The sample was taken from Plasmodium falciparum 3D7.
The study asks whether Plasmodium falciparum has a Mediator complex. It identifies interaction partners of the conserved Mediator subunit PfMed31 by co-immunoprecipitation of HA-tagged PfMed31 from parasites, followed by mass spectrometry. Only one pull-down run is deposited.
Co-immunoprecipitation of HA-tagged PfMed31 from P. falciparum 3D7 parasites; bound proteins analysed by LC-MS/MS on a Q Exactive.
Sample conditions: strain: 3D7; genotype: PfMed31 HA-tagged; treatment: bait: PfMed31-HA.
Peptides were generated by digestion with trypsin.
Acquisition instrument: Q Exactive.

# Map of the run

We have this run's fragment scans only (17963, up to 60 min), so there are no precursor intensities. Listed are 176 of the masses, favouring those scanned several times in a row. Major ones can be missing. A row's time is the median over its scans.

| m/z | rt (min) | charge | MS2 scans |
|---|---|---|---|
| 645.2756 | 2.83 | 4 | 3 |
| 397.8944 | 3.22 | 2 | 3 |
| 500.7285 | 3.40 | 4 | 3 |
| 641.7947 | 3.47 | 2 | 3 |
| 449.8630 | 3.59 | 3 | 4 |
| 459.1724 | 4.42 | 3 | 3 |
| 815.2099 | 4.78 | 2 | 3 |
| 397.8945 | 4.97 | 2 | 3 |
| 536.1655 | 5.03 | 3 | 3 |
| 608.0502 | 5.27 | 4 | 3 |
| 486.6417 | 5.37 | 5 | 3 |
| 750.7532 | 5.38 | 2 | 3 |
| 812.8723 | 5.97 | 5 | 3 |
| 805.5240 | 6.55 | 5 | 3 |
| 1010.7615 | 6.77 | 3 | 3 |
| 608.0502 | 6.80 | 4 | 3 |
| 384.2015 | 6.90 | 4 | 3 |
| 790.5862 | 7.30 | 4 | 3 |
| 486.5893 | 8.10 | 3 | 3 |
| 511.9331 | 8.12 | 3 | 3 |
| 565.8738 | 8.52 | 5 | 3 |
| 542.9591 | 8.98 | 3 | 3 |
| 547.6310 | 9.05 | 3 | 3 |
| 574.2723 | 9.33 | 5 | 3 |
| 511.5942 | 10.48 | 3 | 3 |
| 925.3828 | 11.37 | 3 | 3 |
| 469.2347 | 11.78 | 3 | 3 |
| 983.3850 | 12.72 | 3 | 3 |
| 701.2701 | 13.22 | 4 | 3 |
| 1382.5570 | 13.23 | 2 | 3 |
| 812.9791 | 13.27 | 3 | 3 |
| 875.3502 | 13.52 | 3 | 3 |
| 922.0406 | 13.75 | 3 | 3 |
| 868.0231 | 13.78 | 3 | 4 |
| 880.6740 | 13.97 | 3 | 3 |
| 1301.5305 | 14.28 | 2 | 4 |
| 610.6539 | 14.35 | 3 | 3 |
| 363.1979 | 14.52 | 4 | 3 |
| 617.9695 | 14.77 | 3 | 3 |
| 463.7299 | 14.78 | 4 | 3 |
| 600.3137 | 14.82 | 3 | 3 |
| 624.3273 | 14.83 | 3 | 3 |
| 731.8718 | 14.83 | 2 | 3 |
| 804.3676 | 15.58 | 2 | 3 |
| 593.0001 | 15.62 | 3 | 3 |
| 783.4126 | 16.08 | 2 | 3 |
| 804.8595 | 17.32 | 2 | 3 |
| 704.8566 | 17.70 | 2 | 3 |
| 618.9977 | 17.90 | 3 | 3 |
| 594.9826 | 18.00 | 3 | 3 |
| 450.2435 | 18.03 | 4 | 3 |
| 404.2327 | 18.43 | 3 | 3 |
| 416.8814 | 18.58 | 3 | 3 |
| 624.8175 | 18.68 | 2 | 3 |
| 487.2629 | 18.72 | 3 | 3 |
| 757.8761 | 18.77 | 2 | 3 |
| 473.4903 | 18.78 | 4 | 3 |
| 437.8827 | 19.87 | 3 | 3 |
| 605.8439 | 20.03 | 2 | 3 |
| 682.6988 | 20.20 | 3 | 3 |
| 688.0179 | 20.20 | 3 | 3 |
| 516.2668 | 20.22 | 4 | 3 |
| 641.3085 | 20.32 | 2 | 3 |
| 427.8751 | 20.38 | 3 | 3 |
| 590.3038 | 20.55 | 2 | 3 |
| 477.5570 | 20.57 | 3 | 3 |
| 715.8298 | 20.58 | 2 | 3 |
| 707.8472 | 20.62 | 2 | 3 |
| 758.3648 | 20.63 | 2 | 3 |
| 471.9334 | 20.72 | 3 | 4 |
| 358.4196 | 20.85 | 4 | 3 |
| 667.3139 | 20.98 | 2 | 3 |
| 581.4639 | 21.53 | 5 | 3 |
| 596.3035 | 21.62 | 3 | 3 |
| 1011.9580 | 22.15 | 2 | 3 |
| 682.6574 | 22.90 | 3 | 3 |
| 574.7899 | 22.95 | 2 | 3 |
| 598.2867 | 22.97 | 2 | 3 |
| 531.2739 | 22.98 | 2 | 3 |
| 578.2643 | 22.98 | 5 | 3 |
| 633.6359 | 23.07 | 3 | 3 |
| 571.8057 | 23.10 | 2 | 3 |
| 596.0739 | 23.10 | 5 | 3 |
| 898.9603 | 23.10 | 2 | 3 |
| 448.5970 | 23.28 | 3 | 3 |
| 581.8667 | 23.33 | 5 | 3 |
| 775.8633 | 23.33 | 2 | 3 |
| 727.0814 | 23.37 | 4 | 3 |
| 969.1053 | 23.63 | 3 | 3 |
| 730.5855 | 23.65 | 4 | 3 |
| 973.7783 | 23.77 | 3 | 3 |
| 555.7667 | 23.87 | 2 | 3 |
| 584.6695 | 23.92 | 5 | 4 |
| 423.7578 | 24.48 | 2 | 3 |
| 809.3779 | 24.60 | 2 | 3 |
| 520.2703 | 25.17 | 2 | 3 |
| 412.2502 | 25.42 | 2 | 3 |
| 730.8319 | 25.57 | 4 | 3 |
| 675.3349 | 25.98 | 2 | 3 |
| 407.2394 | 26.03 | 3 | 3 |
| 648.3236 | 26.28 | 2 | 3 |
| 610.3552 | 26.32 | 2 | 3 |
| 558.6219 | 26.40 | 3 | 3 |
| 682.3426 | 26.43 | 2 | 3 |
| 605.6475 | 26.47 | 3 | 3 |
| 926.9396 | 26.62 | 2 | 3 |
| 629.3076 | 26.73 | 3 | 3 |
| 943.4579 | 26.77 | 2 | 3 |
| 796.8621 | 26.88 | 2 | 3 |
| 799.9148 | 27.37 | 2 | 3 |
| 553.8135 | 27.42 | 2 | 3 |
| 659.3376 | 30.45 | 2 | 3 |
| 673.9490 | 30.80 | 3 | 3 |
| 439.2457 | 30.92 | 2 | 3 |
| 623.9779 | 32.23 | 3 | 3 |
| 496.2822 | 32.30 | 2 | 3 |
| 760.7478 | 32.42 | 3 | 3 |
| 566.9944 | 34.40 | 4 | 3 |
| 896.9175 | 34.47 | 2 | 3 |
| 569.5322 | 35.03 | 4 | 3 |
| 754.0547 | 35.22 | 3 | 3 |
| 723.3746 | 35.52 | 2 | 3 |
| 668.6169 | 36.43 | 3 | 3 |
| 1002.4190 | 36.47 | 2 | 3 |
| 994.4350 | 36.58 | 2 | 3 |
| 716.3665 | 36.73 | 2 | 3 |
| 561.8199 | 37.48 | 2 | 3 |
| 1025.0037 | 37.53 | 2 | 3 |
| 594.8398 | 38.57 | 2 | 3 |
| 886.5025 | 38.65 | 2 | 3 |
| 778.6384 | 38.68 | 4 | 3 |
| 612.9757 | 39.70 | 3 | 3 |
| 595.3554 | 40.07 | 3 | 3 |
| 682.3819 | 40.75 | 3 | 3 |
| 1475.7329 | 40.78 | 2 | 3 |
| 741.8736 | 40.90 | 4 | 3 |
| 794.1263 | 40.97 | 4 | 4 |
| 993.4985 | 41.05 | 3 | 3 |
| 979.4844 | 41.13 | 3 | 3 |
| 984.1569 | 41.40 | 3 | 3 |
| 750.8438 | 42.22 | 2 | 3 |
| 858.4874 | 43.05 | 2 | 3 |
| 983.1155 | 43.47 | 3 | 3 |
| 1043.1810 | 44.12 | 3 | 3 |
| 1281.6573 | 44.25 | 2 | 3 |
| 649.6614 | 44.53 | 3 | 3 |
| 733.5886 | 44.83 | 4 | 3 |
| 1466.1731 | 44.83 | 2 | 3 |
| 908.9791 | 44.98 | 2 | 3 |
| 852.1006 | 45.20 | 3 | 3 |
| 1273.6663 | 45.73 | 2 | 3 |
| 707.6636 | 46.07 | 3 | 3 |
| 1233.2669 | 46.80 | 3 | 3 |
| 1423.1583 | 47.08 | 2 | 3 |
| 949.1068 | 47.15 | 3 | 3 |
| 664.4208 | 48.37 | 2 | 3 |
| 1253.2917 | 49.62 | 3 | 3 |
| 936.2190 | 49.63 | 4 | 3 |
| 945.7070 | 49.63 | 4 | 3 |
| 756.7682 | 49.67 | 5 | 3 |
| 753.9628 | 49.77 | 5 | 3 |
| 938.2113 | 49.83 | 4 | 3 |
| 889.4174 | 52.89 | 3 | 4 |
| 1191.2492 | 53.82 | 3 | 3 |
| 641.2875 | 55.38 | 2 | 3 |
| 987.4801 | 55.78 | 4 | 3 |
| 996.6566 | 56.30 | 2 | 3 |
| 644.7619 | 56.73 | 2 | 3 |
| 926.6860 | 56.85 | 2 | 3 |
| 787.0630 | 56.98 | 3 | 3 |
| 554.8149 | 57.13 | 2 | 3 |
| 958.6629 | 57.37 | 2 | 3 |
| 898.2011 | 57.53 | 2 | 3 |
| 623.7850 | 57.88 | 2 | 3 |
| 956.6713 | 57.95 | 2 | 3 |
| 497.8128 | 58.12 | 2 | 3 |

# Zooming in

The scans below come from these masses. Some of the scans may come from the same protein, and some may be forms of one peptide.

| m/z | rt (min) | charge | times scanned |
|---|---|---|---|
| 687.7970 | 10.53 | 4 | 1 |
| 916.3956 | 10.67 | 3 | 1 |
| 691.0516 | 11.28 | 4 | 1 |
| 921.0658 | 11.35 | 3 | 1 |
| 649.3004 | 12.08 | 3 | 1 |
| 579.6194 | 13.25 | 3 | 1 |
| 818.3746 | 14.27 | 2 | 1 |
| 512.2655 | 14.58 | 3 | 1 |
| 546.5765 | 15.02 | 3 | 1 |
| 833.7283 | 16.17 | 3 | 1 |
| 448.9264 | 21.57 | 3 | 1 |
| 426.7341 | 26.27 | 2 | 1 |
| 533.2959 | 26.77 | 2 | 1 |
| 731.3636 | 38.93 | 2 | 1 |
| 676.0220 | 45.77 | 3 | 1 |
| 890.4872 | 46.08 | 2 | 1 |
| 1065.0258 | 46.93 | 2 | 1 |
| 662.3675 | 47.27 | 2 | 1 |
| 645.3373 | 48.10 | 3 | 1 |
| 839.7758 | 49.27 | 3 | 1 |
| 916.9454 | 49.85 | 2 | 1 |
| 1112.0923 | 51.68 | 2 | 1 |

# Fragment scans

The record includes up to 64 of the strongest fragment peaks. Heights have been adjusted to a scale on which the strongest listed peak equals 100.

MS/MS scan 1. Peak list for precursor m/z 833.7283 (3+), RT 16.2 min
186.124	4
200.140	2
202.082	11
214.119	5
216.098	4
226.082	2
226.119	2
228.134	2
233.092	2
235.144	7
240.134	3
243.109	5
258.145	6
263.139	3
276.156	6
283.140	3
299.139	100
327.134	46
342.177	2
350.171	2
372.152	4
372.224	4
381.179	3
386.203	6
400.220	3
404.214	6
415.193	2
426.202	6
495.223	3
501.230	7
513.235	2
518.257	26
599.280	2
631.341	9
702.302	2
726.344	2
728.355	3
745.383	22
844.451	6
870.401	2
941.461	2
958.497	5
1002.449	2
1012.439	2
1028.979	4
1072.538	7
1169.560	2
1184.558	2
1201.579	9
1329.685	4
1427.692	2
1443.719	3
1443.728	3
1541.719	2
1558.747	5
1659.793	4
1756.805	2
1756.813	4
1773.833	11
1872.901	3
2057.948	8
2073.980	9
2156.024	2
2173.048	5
Peak labels:
int(NV-CO)	186.124
int(NI-CO)	200.140
int(SN)	202.082
int(NV)	214.119
int(NT)	216.098
int(NI)	228.134
int(YV-CO)	235.144
int(NQ)	243.109
y2-H2O	258.145
int(YV)	263.139
y2	276.156
a2	299.139
b2	327.134
int(NIN)	342.177
int(YVS)	350.171
int(NQE)	372.152
y3-H2O	386.203
int(VSNV)	400.220
y3	404.214
int(SNVN)	415.193
b3	426.202
b4-H2O	495.223
y4-NH3	501.230
b4	513.235
y4	518.257
y5	631.341
b6	726.344
y6-NH3	728.355
y6	745.383
y7	844.451
y8-NH3	941.461
y8	958.497
y18-NH3(2+)	1028.979
y9	1072.538
y10-NH3	1184.558
y10	1201.579
y11	1329.685
y12	1443.719
y13-NH3	1541.719
y13	1558.747
y14	1659.793
y15-NH3	1756.813
y15	1773.833
y16	1872.901
y18	2073.980
y19-NH3	2156.024
y19	2173.048
Sequence: YYVSNVNTDNKENNVNINQEK 99%
Source protein: ATP-dependent RNA helicase DDX60, putative (PF3D7_0903400, Q8I3B4)

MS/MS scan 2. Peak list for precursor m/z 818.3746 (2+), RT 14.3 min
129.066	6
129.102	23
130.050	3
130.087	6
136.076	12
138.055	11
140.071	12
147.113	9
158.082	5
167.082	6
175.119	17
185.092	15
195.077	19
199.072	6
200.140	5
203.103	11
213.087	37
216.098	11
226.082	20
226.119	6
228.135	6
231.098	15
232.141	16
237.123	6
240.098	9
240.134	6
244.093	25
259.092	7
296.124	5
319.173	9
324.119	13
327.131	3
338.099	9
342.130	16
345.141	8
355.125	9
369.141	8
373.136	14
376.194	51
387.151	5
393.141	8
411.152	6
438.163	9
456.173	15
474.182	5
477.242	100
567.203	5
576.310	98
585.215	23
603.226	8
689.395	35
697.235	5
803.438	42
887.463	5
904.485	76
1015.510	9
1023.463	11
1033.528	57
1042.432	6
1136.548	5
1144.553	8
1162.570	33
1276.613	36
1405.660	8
Peak labels:
y1	175.119
int(NI-CO)	200.140
a2	203.103
b2-H2O	213.087
int(TN)	216.098
int(EN-H2O)	226.082
int(NI)	228.135
b2	231.098
y2	232.141
int(EN)	244.093
int(EE)	259.092
y3	319.173
int(TEN-H2O)	327.131
b3-H2O	342.130
int(TEN)	345.141
int(ENE-H2O)	355.125
int(ENE)	373.136
y4	376.194
b4-H2O	456.173
b4	474.182
y5	477.242
y6	576.310
b5-H2O	585.215
b5	603.226
y7	689.395
y8	803.438
y9-NH3	887.463
y9	904.485
y10-H2O	1015.510
y10	1033.528
b9-H2O	1042.432
y11-H2O	1144.553
y11	1162.570
y12	1276.613
y13	1405.660
Sequence: ETENEETNIVTGSGR 99%
Source protein: Uncharacterized protein (PF3D7_0821200, Q8IB46)

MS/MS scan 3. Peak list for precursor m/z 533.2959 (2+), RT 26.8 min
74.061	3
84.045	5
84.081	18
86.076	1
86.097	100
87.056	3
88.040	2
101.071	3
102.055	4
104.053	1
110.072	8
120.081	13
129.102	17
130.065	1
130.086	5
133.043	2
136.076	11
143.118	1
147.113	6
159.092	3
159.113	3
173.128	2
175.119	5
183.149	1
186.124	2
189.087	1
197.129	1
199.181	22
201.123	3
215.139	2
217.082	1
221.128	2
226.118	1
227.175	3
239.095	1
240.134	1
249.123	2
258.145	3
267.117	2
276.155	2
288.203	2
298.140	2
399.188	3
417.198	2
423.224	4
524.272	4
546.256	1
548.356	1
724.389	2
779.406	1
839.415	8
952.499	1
Peak labels:
immonium T	74.061
immonium E-H2O	84.045
immonium K-NH3	84.081
immonium L/I	86.097
immonium D	88.040
immonium E	102.055
immonium F	120.081
y1-H2O	129.102
y1-NH3	130.086
y1	147.113
int(SI-CO)	173.128
int(IT-H2O)	197.129
a2	199.181
int(SI)	201.123
int(IT)	215.139
int(TF-CO)	221.128
b2	227.175
int(TF)	249.123
y2-H2O	258.145
y2	276.155
int(DSIT)	417.198
y3	423.224
y4	524.272
y6	724.389
y7	839.415
y8	952.499
Sequence: IIDSITFEK 99%
Source protein: ATP-dependent RNA helicase DDX60, putative (PF3D7_0903400, Q8I3B4)

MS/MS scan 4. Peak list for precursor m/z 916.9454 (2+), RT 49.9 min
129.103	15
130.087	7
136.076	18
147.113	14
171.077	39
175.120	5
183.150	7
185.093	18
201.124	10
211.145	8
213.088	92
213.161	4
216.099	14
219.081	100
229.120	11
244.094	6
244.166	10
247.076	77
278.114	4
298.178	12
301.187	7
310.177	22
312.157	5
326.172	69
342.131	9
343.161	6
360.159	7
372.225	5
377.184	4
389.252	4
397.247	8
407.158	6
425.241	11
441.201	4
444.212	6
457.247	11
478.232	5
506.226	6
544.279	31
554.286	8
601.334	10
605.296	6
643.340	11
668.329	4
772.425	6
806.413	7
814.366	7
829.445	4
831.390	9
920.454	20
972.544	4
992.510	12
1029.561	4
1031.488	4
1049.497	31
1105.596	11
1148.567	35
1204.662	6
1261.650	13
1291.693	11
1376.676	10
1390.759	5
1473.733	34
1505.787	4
Peak labels:
y1-H2O	129.103
y1-NH3	130.087
immonium Y	136.076
y1	147.113
int(LP-CO)	183.150
int(PD-CO)	185.093
int(DI-CO)	201.124
int(LP)	211.145
int(PD)	213.088
int(IV)	213.161
int(EN-CO)	216.099
a2	219.081
int(DI)	229.120
int(EN)	244.094
b2	247.076
int(NY)	278.114
y2	310.177
int(LPD)	326.172
int(VEN)	343.161
b3	360.159
int(NYV)	377.184
int(ENY)	407.158
int(PDIV)	425.241
y3	457.247
int(VENY)	506.226
y4	544.279
int(PDIVE)	554.286
int(PDIVEN)	668.329
y6	806.413
y7	920.454
y8-H2O	1031.488
y8	1049.497
y9	1148.567
y10	1261.650
y11	1376.676
y12	1473.733
Sequence: DMLPDIVENYVSFYK 99%
Source protein: ATP-dependent RNA helicase DDX60, putative (PF3D7_0903400, Q8I3B4)

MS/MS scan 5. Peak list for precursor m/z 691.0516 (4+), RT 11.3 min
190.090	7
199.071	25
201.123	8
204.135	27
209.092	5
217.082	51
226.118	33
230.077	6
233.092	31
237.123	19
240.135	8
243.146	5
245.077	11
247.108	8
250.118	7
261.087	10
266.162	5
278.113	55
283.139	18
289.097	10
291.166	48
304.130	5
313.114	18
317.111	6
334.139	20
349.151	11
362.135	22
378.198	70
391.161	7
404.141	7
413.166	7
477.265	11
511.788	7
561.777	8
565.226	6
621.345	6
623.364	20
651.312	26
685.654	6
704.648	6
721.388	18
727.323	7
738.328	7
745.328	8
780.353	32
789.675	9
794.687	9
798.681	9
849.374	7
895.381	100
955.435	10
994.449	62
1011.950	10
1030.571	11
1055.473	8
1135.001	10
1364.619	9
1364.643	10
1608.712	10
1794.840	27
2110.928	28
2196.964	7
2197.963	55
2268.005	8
Peak labels:
b2-H2O	199.071
y2	204.135
b2	217.082
int(ND)	230.077
int(NK)	243.146
int(DE)	245.077
int(YN-CO)	250.118
int(YN)	278.113
y3	291.166
int(SND)	317.111
int(YNA)	349.151
b3-H2O	362.135
y4	378.198
int(SSND)	404.141
y5	477.265
y10(2+)	561.777
b5	565.226
y6	651.312
y7	780.353
y23(3+)	794.687
y8	895.381
y9	994.449
y19(2+)	1011.950
y20(2+)	1055.473
y13	1364.643
y15	1608.712
y21	2196.964
y22	2268.005
Sequence: DTYNASSNDGKDEAGNKVDEC[Propionamide]VSSGK 90%
Source protein: ATP-dependent RNA helicase DDX60, putative (PF3D7_0903400, Q8I3B4)

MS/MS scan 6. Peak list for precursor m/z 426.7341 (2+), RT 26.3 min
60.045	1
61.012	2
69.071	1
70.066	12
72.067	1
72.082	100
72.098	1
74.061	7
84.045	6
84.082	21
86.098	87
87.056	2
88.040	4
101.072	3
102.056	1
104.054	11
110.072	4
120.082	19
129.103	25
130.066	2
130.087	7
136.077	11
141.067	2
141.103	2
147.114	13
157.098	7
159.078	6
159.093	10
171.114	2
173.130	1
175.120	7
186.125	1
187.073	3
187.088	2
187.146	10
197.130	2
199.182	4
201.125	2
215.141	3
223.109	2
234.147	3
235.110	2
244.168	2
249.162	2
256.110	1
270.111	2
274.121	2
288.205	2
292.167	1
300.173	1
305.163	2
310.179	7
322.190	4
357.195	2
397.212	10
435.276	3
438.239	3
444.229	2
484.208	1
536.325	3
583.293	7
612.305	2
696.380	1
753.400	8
Peak labels:
immonium S	60.045
immonium V	72.082
immonium K-NH3	84.082
immonium L/I	86.098
a2	129.103
y1-NH3	130.087
immonium Y	136.077
y1	147.114
b2	157.098
immonium W	159.093
int(GL)	171.114
int(WS-H2O)	256.110
int(WS)	274.121
y2-H2O	292.167
int(LW)	300.173
y2	310.179
int(GLW)	357.195
y3	397.212
int(GLWS)	444.229
y4	583.293
y5	696.380
y6	753.400
Sequence: VGLWSYK 99%
Source protein: Uncharacterized protein (PF3D7_0821200, Q8IB46)

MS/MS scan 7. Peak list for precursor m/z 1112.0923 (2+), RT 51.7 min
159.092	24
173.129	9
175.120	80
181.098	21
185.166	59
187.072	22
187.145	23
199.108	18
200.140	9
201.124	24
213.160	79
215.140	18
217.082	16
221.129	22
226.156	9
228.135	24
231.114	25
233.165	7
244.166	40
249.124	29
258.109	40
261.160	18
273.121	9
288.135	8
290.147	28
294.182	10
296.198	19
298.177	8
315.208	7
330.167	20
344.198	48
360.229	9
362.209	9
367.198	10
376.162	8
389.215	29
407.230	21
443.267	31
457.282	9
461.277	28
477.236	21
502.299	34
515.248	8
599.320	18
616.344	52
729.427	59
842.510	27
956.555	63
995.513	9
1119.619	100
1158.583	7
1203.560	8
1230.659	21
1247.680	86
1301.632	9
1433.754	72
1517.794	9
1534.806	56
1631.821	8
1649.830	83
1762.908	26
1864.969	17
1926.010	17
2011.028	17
Peak labels:
immonium W	159.092
y1	175.120
a2	185.166
int(TL-CO)	187.145
int(NI-CO)	200.140
b2	213.160
int(TL)	215.140
int(DT)	217.082
int(FT-CO)	221.129
int(NI)	228.135
int(FT-H2O)	231.114
int(LF-CO)	233.165
int(FT)	249.124
int(LF)	261.160
y2-NH3	273.121
int(TW)	288.135
y2	290.147
int(TLD)	330.167
int(LFT-H2O)	344.198
b3	360.229
int(LFT)	362.209
y3	389.215
b4-H2O	443.267
b4	461.277
int(FTLD)	477.236
y4	502.299
y5-NH3	599.320
y5	616.344
y6	729.427
y7	842.510
y8	956.555
y9	1119.619
y10-NH3	1230.659
y10	1247.680
y11	1433.754
y12	1534.806
y13-H2O	1631.821
y13	1649.830
y14	1762.908
y16	2011.028
Sequence: VLFTLDTWQYNILNLVDR 99%
Source protein: ATP-dependent RNA helicase DDX60, putative (PF3D7_0903400, Q8I3B4)

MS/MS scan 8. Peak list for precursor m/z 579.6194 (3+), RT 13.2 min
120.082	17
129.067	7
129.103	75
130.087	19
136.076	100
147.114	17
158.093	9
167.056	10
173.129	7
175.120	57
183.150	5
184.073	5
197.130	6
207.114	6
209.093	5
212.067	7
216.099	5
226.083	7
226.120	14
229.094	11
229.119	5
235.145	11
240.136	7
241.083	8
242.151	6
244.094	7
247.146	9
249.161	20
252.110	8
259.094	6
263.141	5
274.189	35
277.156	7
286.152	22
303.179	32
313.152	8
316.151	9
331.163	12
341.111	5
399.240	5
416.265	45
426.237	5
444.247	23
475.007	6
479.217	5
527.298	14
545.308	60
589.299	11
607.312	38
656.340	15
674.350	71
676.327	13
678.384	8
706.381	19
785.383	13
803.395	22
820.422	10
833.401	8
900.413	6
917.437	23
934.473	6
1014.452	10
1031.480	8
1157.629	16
Peak labels:
immonium Y	136.076
y1-NH3	158.093
y1	175.120
int(NE-CO)	216.099
int(NE-H2O)	226.083
int(NN)	229.094
int(DI)	229.119
int(YV-CO)	235.145
int(EE-H2O)	241.083
int(IQ)	242.151
int(NE)	244.094
int(IY-CO)	249.161
int(EE)	259.094
int(YV)	263.141
int(IY)	277.156
y2-NH3	286.152
y2	303.179
b3-H2O	313.152
int(SDI)	316.151
b3	331.163
y3-NH3	399.240
y3	416.265
b4-H2O	426.237
b4	444.247
int(SDIY)	479.217
y4-H2O	527.298
y4	545.308
b5-H2O	589.299
b5	607.312
y5-H2O	656.340
y5	674.350
a6	678.384
b6	706.381
y6-H2O	785.383
y6	803.395
b7	820.422
y7-NH3	900.413
y7	917.437
b8	934.473
y8-NH3	1014.452
y8	1031.480
Sequence: KSDIYVNNEEEIQR 99%
Source protein: Methionine aminopeptidase 1b (METAP1b, Q8IJP2)

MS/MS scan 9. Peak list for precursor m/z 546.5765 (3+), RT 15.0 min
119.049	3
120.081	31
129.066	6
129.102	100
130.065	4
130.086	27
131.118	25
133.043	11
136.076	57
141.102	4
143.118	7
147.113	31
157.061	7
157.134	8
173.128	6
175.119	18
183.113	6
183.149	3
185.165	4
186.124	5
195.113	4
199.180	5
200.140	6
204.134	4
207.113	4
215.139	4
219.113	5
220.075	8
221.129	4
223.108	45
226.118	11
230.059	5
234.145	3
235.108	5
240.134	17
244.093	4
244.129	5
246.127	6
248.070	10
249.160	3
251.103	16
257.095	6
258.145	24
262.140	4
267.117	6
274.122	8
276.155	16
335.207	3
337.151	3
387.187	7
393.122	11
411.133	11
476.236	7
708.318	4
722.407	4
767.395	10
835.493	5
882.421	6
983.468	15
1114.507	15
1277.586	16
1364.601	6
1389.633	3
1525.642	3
Peak labels:
y1-H2O	129.102
y1-NH3	130.086
immonium C(cam)	133.043
immonium Y	136.076
y1	147.113
a2	246.127
y2-H2O	258.145
b2	274.122
y2	276.155
y3-H2O	387.187
int(C[Carbamidomethyl]SY-H2O)	393.122
int(C[Carbamidomethyl]SY)	411.133
y4	476.236
y6	767.395
y7	882.421
y8	983.468
y9	1114.507
y11	1364.601
Sequence: LC[Carbamidomethyl]SYMTDKYAEEK 99%
Source protein: ATP-dependent RNA helicase DDX60, putative (PF3D7_0903400, Q8I3B4)

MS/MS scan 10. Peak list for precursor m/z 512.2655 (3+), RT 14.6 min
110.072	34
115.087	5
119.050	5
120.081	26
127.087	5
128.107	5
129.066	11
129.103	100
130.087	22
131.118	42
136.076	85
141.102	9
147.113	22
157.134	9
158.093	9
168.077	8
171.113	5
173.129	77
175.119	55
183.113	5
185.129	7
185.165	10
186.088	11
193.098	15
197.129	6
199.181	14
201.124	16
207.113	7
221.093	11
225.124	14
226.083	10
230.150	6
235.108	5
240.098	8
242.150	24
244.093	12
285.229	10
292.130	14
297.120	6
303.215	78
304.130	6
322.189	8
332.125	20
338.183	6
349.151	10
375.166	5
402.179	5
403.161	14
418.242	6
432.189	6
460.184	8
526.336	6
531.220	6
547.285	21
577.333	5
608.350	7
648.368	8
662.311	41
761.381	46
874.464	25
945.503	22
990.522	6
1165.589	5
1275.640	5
Peak labels:
immonium Y	136.076
y1-NH3	158.093
y1	175.119
b2-NH3	225.124
b2	242.150
int(GYA)	292.130
y2	303.215
int(QGY)	349.151
y3	418.242
y4	547.285
y5	662.311
y6	761.381
y7	874.464
y8	945.503
y10	1165.589
y11-H2O	1275.640
Sequence: LQQGYALVDEDKR 99%
Source protein: ATP-dependent RNA helicase (PF3D7_0630900, C6KTE4)

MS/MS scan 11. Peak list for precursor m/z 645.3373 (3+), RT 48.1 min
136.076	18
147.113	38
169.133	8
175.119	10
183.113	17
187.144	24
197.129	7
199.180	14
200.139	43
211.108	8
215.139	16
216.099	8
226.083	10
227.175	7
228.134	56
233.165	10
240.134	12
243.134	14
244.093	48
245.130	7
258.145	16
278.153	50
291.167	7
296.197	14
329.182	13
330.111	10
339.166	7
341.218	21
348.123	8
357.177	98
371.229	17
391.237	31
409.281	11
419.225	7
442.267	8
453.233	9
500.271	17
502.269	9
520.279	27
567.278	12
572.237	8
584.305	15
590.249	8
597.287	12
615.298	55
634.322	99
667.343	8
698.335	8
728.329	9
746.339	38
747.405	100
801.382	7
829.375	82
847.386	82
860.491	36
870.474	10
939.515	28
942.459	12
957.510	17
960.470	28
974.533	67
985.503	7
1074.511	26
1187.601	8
Peak labels:
y1	147.113
int(TI-CO)	187.144
int(TI-H2O)	197.129
int(LI-CO)	199.180
int(IN-CO)	200.139
int(TI)	215.139
int(NE-CO)	216.099
int(NE-H2O)	226.083
int(LI)	227.175
int(IN)	228.134
b2-H2O	240.134
int(EL)	243.134
int(NE)	244.093
int(LM)	245.130
b2	258.145
y2	278.153
int(TIN)	329.182
int(DMT-H2O)	330.111
int(INE-H2O)	339.166
int(INL)	341.218
int(DMT)	348.123
int(INE)	357.177
b3	371.229
y3	391.237
int(TINL)	442.267
b4	500.271
y4-H2O	502.269
y4	520.279
b5-H2O	597.287
b5	615.298
y5	634.322
b6-H2O	728.329
b6	746.339
y6	747.405
b7-H2O	829.375
b7	847.386
y7	860.491
b8-H2O	942.459
y8-NH3	957.510
b8	960.470
y8	974.533
b9	1074.511
b10	1187.601
Sequence: KELEDMTINLINELMK 99%
Source protein: ATP-dependent RNA helicase DDX60, putative (PF3D7_0903400, Q8I3B4)

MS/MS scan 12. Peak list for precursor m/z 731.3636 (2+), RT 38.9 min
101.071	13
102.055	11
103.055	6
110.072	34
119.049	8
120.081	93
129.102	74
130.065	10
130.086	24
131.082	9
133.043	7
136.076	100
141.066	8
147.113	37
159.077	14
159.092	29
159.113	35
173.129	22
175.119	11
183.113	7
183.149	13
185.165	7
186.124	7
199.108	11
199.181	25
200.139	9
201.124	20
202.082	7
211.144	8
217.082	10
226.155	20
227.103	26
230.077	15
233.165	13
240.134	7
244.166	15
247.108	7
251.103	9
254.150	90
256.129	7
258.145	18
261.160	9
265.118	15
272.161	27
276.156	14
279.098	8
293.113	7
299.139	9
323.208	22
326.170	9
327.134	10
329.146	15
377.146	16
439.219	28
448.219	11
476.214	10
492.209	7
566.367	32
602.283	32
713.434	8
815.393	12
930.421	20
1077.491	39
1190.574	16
Peak labels:
immonium E	102.055
immonium F	120.081
y1-H2O	129.102
y1-NH3	130.086
a2	131.082
immonium Y	136.076
b2-H2O	141.066
y1	147.113
b2	159.077
int(SL-CO)	173.129
int(SL-H2O)	183.113
int(SL)	201.124
int(DN-CO)	202.082
int(DN)	230.077
int(LF-CO)	233.165
a3	244.166
b3-H2O	254.150
y2-H2O	258.145
int(LF)	261.160
int(YE-CO)	265.118
b3	272.161
y2	276.156
int(YE)	293.113
int(YY-CO)	299.139
int(YY)	327.134
int(DNV)	329.146
int(FDN)	377.146
y3	439.219
int(FDNV)	476.214
int(DNVY)	492.209
y4	602.283
y6	815.393
y7	930.421
y8	1077.491
y9	1190.574
Sequence: ASLLFDNVYYEK 99%
Source protein: ATP-dependent RNA helicase DDX60, putative (PF3D7_0903400, Q8I3B4)

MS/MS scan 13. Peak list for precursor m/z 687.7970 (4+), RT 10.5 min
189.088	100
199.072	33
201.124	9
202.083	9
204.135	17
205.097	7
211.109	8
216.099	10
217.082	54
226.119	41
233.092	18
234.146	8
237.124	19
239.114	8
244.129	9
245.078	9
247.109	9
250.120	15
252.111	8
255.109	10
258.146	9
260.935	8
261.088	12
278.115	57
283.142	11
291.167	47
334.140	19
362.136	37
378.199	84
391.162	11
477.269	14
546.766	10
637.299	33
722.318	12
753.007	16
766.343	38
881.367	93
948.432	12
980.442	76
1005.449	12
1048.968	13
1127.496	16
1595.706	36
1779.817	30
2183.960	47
Peak labels:
a2	189.088
b2-H2O	199.072
int(SN)	202.083
y2	204.135
b2	217.082
int(KD)	244.129
int(DE)	245.078
int(YN-CO)	250.120
int(YN)	278.115
y3	291.167
b3-H2O	362.136
y4	378.199
y5	477.269
y6	637.299
y7	766.343
y8	881.367
y9	980.442
y22(2+)	1127.496
y17	1779.817
Sequence: DTYNASSNDGKDEAGNKVDEC[Carbamidomethyl]VSSGK picked at isotope +1 45% or DTYNASSNDGKDEAGN[Deamidated]KVDEC[Carbamidomethyl]VSSGK 25% or DTYNASSN[Deamidated]DGKDEAGNKVDEC[Carbamidomethyl]VSSGK 10% or anything else 20%
Source protein: ATP-dependent RNA helicase DDX60, putative (PF3D7_0903400, Q8I3B4), if the peptide is right

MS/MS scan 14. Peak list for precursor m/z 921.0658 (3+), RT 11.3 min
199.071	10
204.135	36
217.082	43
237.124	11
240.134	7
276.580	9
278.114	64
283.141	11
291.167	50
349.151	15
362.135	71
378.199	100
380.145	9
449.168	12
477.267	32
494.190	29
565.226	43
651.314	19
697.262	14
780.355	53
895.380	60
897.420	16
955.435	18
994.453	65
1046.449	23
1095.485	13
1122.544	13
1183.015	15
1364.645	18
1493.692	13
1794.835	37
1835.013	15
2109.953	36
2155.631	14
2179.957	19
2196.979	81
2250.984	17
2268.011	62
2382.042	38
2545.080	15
The same neutral mass as scan 5, at another charge and at about the same time. Shared peaks include scan 5's y5, y6, y7, y8, y9, y13, y21 and y22.
Peak labels:
b2-H2O	199.071
y2	204.135
b2	217.082
int(YN)	278.114
y3	291.167
int(YNA)	349.151
b3-H2O	362.135
y4	378.199
b3	380.145
y5	477.267
b4	494.190
b5	565.226
y6	651.314
y7	780.355
y8	895.380
y17(2+)	897.420
y9	994.453
y10	1122.544
y23-NH3(2+)	1183.015
y13	1364.645
y14	1493.692
y20	2109.953
y21-NH3	2179.957
y21	2196.979
y22-NH3	2250.984
y22	2268.011
y23	2382.042
Sequence: DTYNASSNDGKDEAGNKVDEC[Propionamide]VSSGK 90%
Source protein: ATP-dependent RNA helicase DDX60, putative (PF3D7_0903400, Q8I3B4)

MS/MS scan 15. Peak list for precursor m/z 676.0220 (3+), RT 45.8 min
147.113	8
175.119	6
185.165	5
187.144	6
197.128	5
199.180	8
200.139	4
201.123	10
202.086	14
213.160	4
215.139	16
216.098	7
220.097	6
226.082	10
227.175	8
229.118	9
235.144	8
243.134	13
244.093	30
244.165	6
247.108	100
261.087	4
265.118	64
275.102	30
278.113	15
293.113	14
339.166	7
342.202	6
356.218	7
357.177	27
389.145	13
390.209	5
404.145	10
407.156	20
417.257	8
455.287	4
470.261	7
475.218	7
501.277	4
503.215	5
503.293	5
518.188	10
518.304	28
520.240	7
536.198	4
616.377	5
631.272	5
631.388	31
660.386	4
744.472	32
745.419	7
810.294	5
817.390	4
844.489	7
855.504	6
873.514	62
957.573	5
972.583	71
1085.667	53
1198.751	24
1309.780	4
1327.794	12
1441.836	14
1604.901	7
Peak labels:
y1	147.113
int(LV-CO)	185.165
int(LT-CO)	187.144
int(LT-H2O)	197.128
int(LL-CO)	199.180
int(VE-CO)	201.123
int(LV)	213.160
int(LT)	215.139
int(TN)	216.098
int(NE-H2O)	226.082
int(LL)	227.175
int(VE)	229.118
int(EL)	243.134
int(NE)	244.093
a2	265.118
b2-H2O	275.102
int(YN)	278.113
b2	293.113
int(NEL-H2O)	339.166
int(LVE)	342.202
int(ELL)	356.218
int(NEL)	357.177
int(EYN-H2O)	389.145
b3-H2O	404.145
int(EYN)	407.156
y3	417.257
int(ELLV)	455.287
int(NELL)	470.261
y4-NH3	501.277
y4	518.304
int(YNEL)	520.240
int(EYNE)	536.198
y5	631.388
y6	744.472
b6-H2O	810.294
y7-H2O	855.504
y7	873.514
y8	972.583
y9	1085.667
y10	1198.751
y11-H2O	1309.780
y11	1327.794
y12	1441.836
y13	1604.901
Sequence: EYEYNELLVELLTNRK 99%
Source protein: ATP-dependent RNA helicase DDX60, putative (PF3D7_0903400, Q8I3B4)

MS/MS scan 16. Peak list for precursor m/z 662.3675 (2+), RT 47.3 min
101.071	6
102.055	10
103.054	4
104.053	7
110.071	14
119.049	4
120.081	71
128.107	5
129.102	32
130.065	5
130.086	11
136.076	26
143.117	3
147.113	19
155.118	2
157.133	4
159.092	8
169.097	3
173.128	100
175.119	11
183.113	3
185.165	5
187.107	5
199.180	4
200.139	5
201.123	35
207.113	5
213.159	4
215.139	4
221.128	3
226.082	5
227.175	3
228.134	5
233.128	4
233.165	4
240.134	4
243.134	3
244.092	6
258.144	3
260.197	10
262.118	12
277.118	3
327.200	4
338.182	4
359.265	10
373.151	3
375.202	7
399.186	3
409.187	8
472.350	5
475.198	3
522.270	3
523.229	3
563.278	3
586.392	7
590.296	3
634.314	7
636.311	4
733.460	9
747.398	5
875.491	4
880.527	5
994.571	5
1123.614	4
Peak labels:
immonium E	102.055
immonium F	120.081
y1-H2O	129.102
y1-NH3	130.086
y1	147.113
a2	173.128
b2-H2O	183.113
int(IV-CO)	185.165
int(NI-CO)	200.139
b2	201.123
int(IV)	213.159
int(LE-CO)	215.139
int(EN-H2O)	226.082
int(NI)	228.134
int(LE)	243.134
int(EN)	244.092
y2	260.197
int(NF)	262.118
int(NIV)	327.200
y3	359.265
int(FNI)	375.202
int(NFF)	409.187
y4	472.350
int(FFNI)	522.270
int(NFFN)	523.229
y5	586.392
y6	733.460
y7	880.527
y8	994.571
y9	1123.614
Sequence: SLENFFNIVLK 99%
Source protein: Protein pelota homolog (PF3D7_0722100, Q8I6Z3)

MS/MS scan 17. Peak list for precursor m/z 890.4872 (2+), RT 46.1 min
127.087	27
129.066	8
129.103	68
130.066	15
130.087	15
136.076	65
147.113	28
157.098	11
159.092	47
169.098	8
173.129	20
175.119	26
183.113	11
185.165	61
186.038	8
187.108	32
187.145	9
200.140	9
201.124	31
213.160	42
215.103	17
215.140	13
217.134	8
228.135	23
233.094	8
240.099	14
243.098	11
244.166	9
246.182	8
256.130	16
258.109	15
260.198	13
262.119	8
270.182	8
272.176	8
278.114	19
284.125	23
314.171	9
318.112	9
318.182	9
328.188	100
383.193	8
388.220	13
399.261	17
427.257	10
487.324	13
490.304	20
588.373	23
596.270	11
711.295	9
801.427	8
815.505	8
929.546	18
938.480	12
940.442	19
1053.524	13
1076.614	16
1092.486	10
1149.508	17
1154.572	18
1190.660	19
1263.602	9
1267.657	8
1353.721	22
Peak labels:
y1-H2O	129.103
y1-NH3	130.087
immonium Y	136.076
y1	147.113
a2	185.165
b2	213.160
y2	260.198
int(VDV)	314.171
b3	328.188
a4	399.261
b4	427.257
y4	487.324
y5	588.373
y7	815.505
y8	929.546
y9	1076.614
y10	1190.660
y11	1353.721
Sequence: LVDVYNFNNITNLIK 99%
Source protein: ATP-dependent RNA helicase DDX60, putative (PF3D7_0903400, Q8I3B4)

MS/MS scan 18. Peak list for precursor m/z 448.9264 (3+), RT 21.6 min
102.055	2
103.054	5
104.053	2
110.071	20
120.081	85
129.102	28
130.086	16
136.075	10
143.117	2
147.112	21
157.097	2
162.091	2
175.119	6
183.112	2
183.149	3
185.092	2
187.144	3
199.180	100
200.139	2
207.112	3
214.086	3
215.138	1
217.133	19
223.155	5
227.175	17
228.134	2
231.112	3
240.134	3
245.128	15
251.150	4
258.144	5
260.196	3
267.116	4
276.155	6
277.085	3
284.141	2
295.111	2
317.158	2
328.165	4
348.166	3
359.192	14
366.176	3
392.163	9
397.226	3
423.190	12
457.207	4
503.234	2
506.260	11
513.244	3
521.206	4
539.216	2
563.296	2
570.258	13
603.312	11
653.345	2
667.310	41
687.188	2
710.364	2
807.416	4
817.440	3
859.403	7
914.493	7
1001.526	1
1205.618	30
Peak labels:
immonium E	102.055
immonium H	110.071
y1-H2O	129.102
y1-NH3	130.086
y1	147.112
y3(2+)	187.144
a2	223.155
b2	251.150
y2	260.196
b3-H2O	348.166
b3	366.176
b4	503.234
b7	859.403
Sequence: HIDHIENILLK 90%
Source protein: ATP-dependent RNA helicase DDX60, putative (PF3D7_0903400, Q8I3B4)

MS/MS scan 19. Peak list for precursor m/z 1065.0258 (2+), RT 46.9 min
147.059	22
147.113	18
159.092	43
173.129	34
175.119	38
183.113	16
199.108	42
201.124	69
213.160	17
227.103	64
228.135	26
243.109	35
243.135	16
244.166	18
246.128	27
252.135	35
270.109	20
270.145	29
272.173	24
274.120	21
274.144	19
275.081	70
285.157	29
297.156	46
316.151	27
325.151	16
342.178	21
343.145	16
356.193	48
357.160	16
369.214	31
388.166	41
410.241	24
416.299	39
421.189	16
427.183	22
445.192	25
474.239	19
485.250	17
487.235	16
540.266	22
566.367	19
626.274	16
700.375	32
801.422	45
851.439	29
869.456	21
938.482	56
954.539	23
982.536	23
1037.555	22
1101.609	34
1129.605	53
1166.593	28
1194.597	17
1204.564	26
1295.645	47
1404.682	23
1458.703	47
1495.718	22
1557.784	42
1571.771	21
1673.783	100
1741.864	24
Peak labels:
y1	147.113
a2	173.129
b2-H2O	183.113
b2	201.124
b3	316.151
y3	416.299
b4-H2O	427.183
b4	445.192
b5-H2O	540.266
y9	1194.597
y10	1295.645
y11	1458.703
Sequence: SLDELLYTC[Carbamidomethyl]LQDFDLRK 90%
Source protein: ATP-dependent RNA helicase DDX60, putative (PF3D7_0903400, Q8I3B4)

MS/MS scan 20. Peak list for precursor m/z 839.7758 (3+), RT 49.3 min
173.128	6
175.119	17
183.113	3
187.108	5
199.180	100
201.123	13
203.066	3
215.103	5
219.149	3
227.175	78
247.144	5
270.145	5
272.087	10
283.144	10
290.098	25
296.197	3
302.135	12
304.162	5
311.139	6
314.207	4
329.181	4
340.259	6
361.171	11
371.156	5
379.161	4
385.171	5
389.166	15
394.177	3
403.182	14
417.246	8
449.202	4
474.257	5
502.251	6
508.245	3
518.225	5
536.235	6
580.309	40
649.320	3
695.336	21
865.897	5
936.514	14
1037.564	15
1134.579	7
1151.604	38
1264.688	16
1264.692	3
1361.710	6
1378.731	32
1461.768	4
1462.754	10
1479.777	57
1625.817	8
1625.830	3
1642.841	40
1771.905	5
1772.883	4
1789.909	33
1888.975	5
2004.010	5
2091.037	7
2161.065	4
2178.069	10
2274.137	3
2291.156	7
Peak labels:
int(LS-CO)	173.128
y1	175.119
int(LS-H2O)	183.113
int(DV-CO)	187.108
a2	199.180
int(LS)	201.123
int(SD)	203.066
int(DV)	215.103
int(VF-CO)	219.149
b2	227.175
int(VF)	247.144
int(SSD-H2O)	272.087
int(FY-CO)	283.144
int(SSD)	290.098
int(LLS-H2O)	296.197
int(SDV)	302.135
y2	304.162
int(FY)	311.139
int(LLS)	314.207
int(TNL)	329.181
b3	340.259
int(YTN)	379.161
int(SSDV)	389.166
int(LSSD)	403.182
y3	417.246
int(SDVF)	449.202
y4	580.309
y5	695.336
y7	936.514
y8	1037.564
y9-NH3	1134.579
y9	1151.604
y10	1264.688
y11-NH3	1361.710
y11	1378.731
y12-H2O	1461.768
b13-H2O	1462.754
y12	1479.777
y13-NH3	1625.817
y13	1642.841
y14-H2O	1771.905
y14-NH3	1772.883
y14	1789.909
y15	1888.975
y16	2004.010
y17	2091.037
y18	2178.069
y19-NH3	2274.137
y19	2291.156
Sequence: LLLSSDVFYTNLNTLKDYLER 99%
Source protein: ATP-dependent RNA helicase DDX60, putative (PF3D7_0903400, Q8I3B4)

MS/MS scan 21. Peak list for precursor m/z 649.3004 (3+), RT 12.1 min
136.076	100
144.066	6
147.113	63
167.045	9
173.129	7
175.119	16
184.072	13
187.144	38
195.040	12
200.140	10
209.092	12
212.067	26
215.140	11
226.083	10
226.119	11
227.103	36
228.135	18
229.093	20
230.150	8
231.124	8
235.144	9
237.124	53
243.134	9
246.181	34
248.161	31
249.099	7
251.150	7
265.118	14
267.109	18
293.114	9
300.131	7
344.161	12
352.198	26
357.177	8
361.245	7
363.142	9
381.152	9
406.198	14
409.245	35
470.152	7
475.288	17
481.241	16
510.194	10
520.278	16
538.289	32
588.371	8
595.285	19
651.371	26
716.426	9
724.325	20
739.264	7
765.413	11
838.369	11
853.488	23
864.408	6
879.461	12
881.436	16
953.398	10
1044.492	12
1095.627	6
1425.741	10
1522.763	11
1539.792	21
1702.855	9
Peak labels:
immonium Y	136.076
y1	147.113
a2	187.144
int(NL-CO)	200.140
b2	215.140
int(NL)	228.135
int(NN)	229.093
int(LE)	243.134
y2	246.181
int(HE-H2O)	249.099
int(IH)	251.150
int(EY-CO)	265.118
int(HE)	267.109
int(EY)	293.114
b3	352.198
int(NLE)	357.177
int(HEN-H2O)	363.142
int(HEN)	381.152
int(LEY)	406.198
y3	409.245
b4	481.241
int(HENE)	510.194
y4-H2O	520.278
y4	538.289
b5	595.285
y5	651.371
b6	724.325
y6	765.413
b7	838.369
y7	879.461
b8	953.398
Sequence: TIHENENDNNNLEYVK 99%
Source protein: Uncharacterized protein (PF3D7_0821200, Q8IB46)

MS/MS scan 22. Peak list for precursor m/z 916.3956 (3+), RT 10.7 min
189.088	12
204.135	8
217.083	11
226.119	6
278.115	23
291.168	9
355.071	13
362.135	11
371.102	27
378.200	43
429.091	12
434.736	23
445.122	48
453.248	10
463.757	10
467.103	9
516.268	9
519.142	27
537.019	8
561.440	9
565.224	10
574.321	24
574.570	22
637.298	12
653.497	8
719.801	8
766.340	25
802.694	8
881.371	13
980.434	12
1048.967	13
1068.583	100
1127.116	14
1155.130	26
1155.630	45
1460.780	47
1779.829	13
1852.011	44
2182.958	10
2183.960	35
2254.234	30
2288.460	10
Against scan 14, this peptide measures about 14.01 Da lighter. The peaks in common include scan 14's b2, b5, y2, y3 and y4. Moved by the same mass: that scan's y6 to 637.298, y7 to 766.340, y8 to 881.371, y9 to 980.434, y21 to 2182.958.
Peak labels:
a2	189.088
y2	204.135
b2	217.083
y3	291.168
b3-H2O	362.135
y4	378.200
b5	565.224
y6	637.298
y7	766.340
y8	881.371
y9	980.434
y17	1779.829
y21	2182.958
Sequence: DTYNASSNDGKDEAGNKVDEC[Carbamidomethyl]VSSGK 90%
Source protein: ATP-dependent RNA helicase DDX60, putative (PF3D7_0903400, Q8I3B4)

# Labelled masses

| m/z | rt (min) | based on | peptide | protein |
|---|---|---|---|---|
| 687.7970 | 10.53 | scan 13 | DTYNASSNDGKDEAGNKVDEC[Carbamidomethyl]VSSGK picked at isotope +1 (only a guess) | ATP-dependent RNA helicase DDX60, putative (Q8I3B4), if the peptide is right |
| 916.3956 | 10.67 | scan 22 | DTYNASSNDGKDEAGNKVDEC[Carbamidomethyl]VSSGK | ATP-dependent RNA helicase DDX60, putative (Q8I3B4) |
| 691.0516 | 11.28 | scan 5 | DTYNASSNDGKDEAGNKVDEC[Propionamide]VSSGK | ATP-dependent RNA helicase DDX60, putative (Q8I3B4) |
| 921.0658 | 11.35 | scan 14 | DTYNASSNDGKDEAGNKVDEC[Propionamide]VSSGK | ATP-dependent RNA helicase DDX60, putative (Q8I3B4) |
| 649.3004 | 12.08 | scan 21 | TIHENENDNNNLEYVK | Uncharacterized protein (Q8IB46) |
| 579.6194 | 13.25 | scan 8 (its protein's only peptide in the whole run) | KSDIYVNNEEEIQR | METAP1b (rests on one peptide) |
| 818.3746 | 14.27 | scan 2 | ETENEETNIVTGSGR | Uncharacterized protein (Q8IB46) |
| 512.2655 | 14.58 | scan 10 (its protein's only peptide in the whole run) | LQQGYALVDEDKR | ATP-dependent RNA helicase (C6KTE4) (rests on one peptide) |
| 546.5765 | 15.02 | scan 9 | LC[Carbamidomethyl]SYMTDKYAEEK | ATP-dependent RNA helicase DDX60, putative (Q8I3B4) |
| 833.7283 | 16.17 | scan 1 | YYVSNVNTDNKENNVNINQEK | ATP-dependent RNA helicase DDX60, putative (Q8I3B4) |
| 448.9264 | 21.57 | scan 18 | HIDHIENILLK | ATP-dependent RNA helicase DDX60, putative (Q8I3B4) |
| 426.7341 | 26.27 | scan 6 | VGLWSYK | Uncharacterized protein (Q8IB46) |
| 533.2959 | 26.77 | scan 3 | IIDSITFEK | ATP-dependent RNA helicase DDX60, putative (Q8I3B4) |
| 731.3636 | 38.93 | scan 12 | ASLLFDNVYYEK | ATP-dependent RNA helicase DDX60, putative (Q8I3B4) |
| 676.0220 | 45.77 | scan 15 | EYEYNELLVELLTNRK | ATP-dependent RNA helicase DDX60, putative (Q8I3B4) |
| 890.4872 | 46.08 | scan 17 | LVDVYNFNNITNLIK | ATP-dependent RNA helicase DDX60, putative (Q8I3B4) |
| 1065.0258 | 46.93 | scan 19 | SLDELLYTC[Carbamidomethyl]LQDFDLRK | ATP-dependent RNA helicase DDX60, putative (Q8I3B4) |
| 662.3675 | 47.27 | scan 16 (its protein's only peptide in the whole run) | SLENFFNIVLK | Protein pelota homolog (Q8I6Z3) (rests on one peptide) |
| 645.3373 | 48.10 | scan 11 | KELEDMTINLINELMK | ATP-dependent RNA helicase DDX60, putative (Q8I3B4) |
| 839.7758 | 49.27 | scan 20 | LLLSSDVFYTNLNTLKDYLER | ATP-dependent RNA helicase DDX60, putative (Q8I3B4) |
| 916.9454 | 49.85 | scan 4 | DMLPDIVENYVSFYK | ATP-dependent RNA helicase DDX60, putative (Q8I3B4) |
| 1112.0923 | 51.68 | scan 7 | VLFTLDTWQYNILNLVDR | ATP-dependent RNA helicase DDX60, putative (Q8I3B4) |

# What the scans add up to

- Scans 1, 3, 4, 5, 7, 9, 11, 12, 14, 15, 17, 18, 19, 20 and 22: 13 peptides of ATP-dependent RNA helicase DDX60, putative (PF3D7_0903400, Q8I3B4). These scans cover residues 229-249, 351-362, 1000-1014, 1107-1132, 1230-1247, 1315-1327, 1697-1712, 2127-2142, 2234-2242, 2315-2325, 2406-2437 and 2503-2523 of its 2536 residues. Scan 13 may belong here too.
- Scans 2, 6 and 21: 3 peptides of Uncharacterized protein (PF3D7_0821200, Q8IB46). These scans cover residues 34-48, 124-139 and 156-162 of its 191 residues.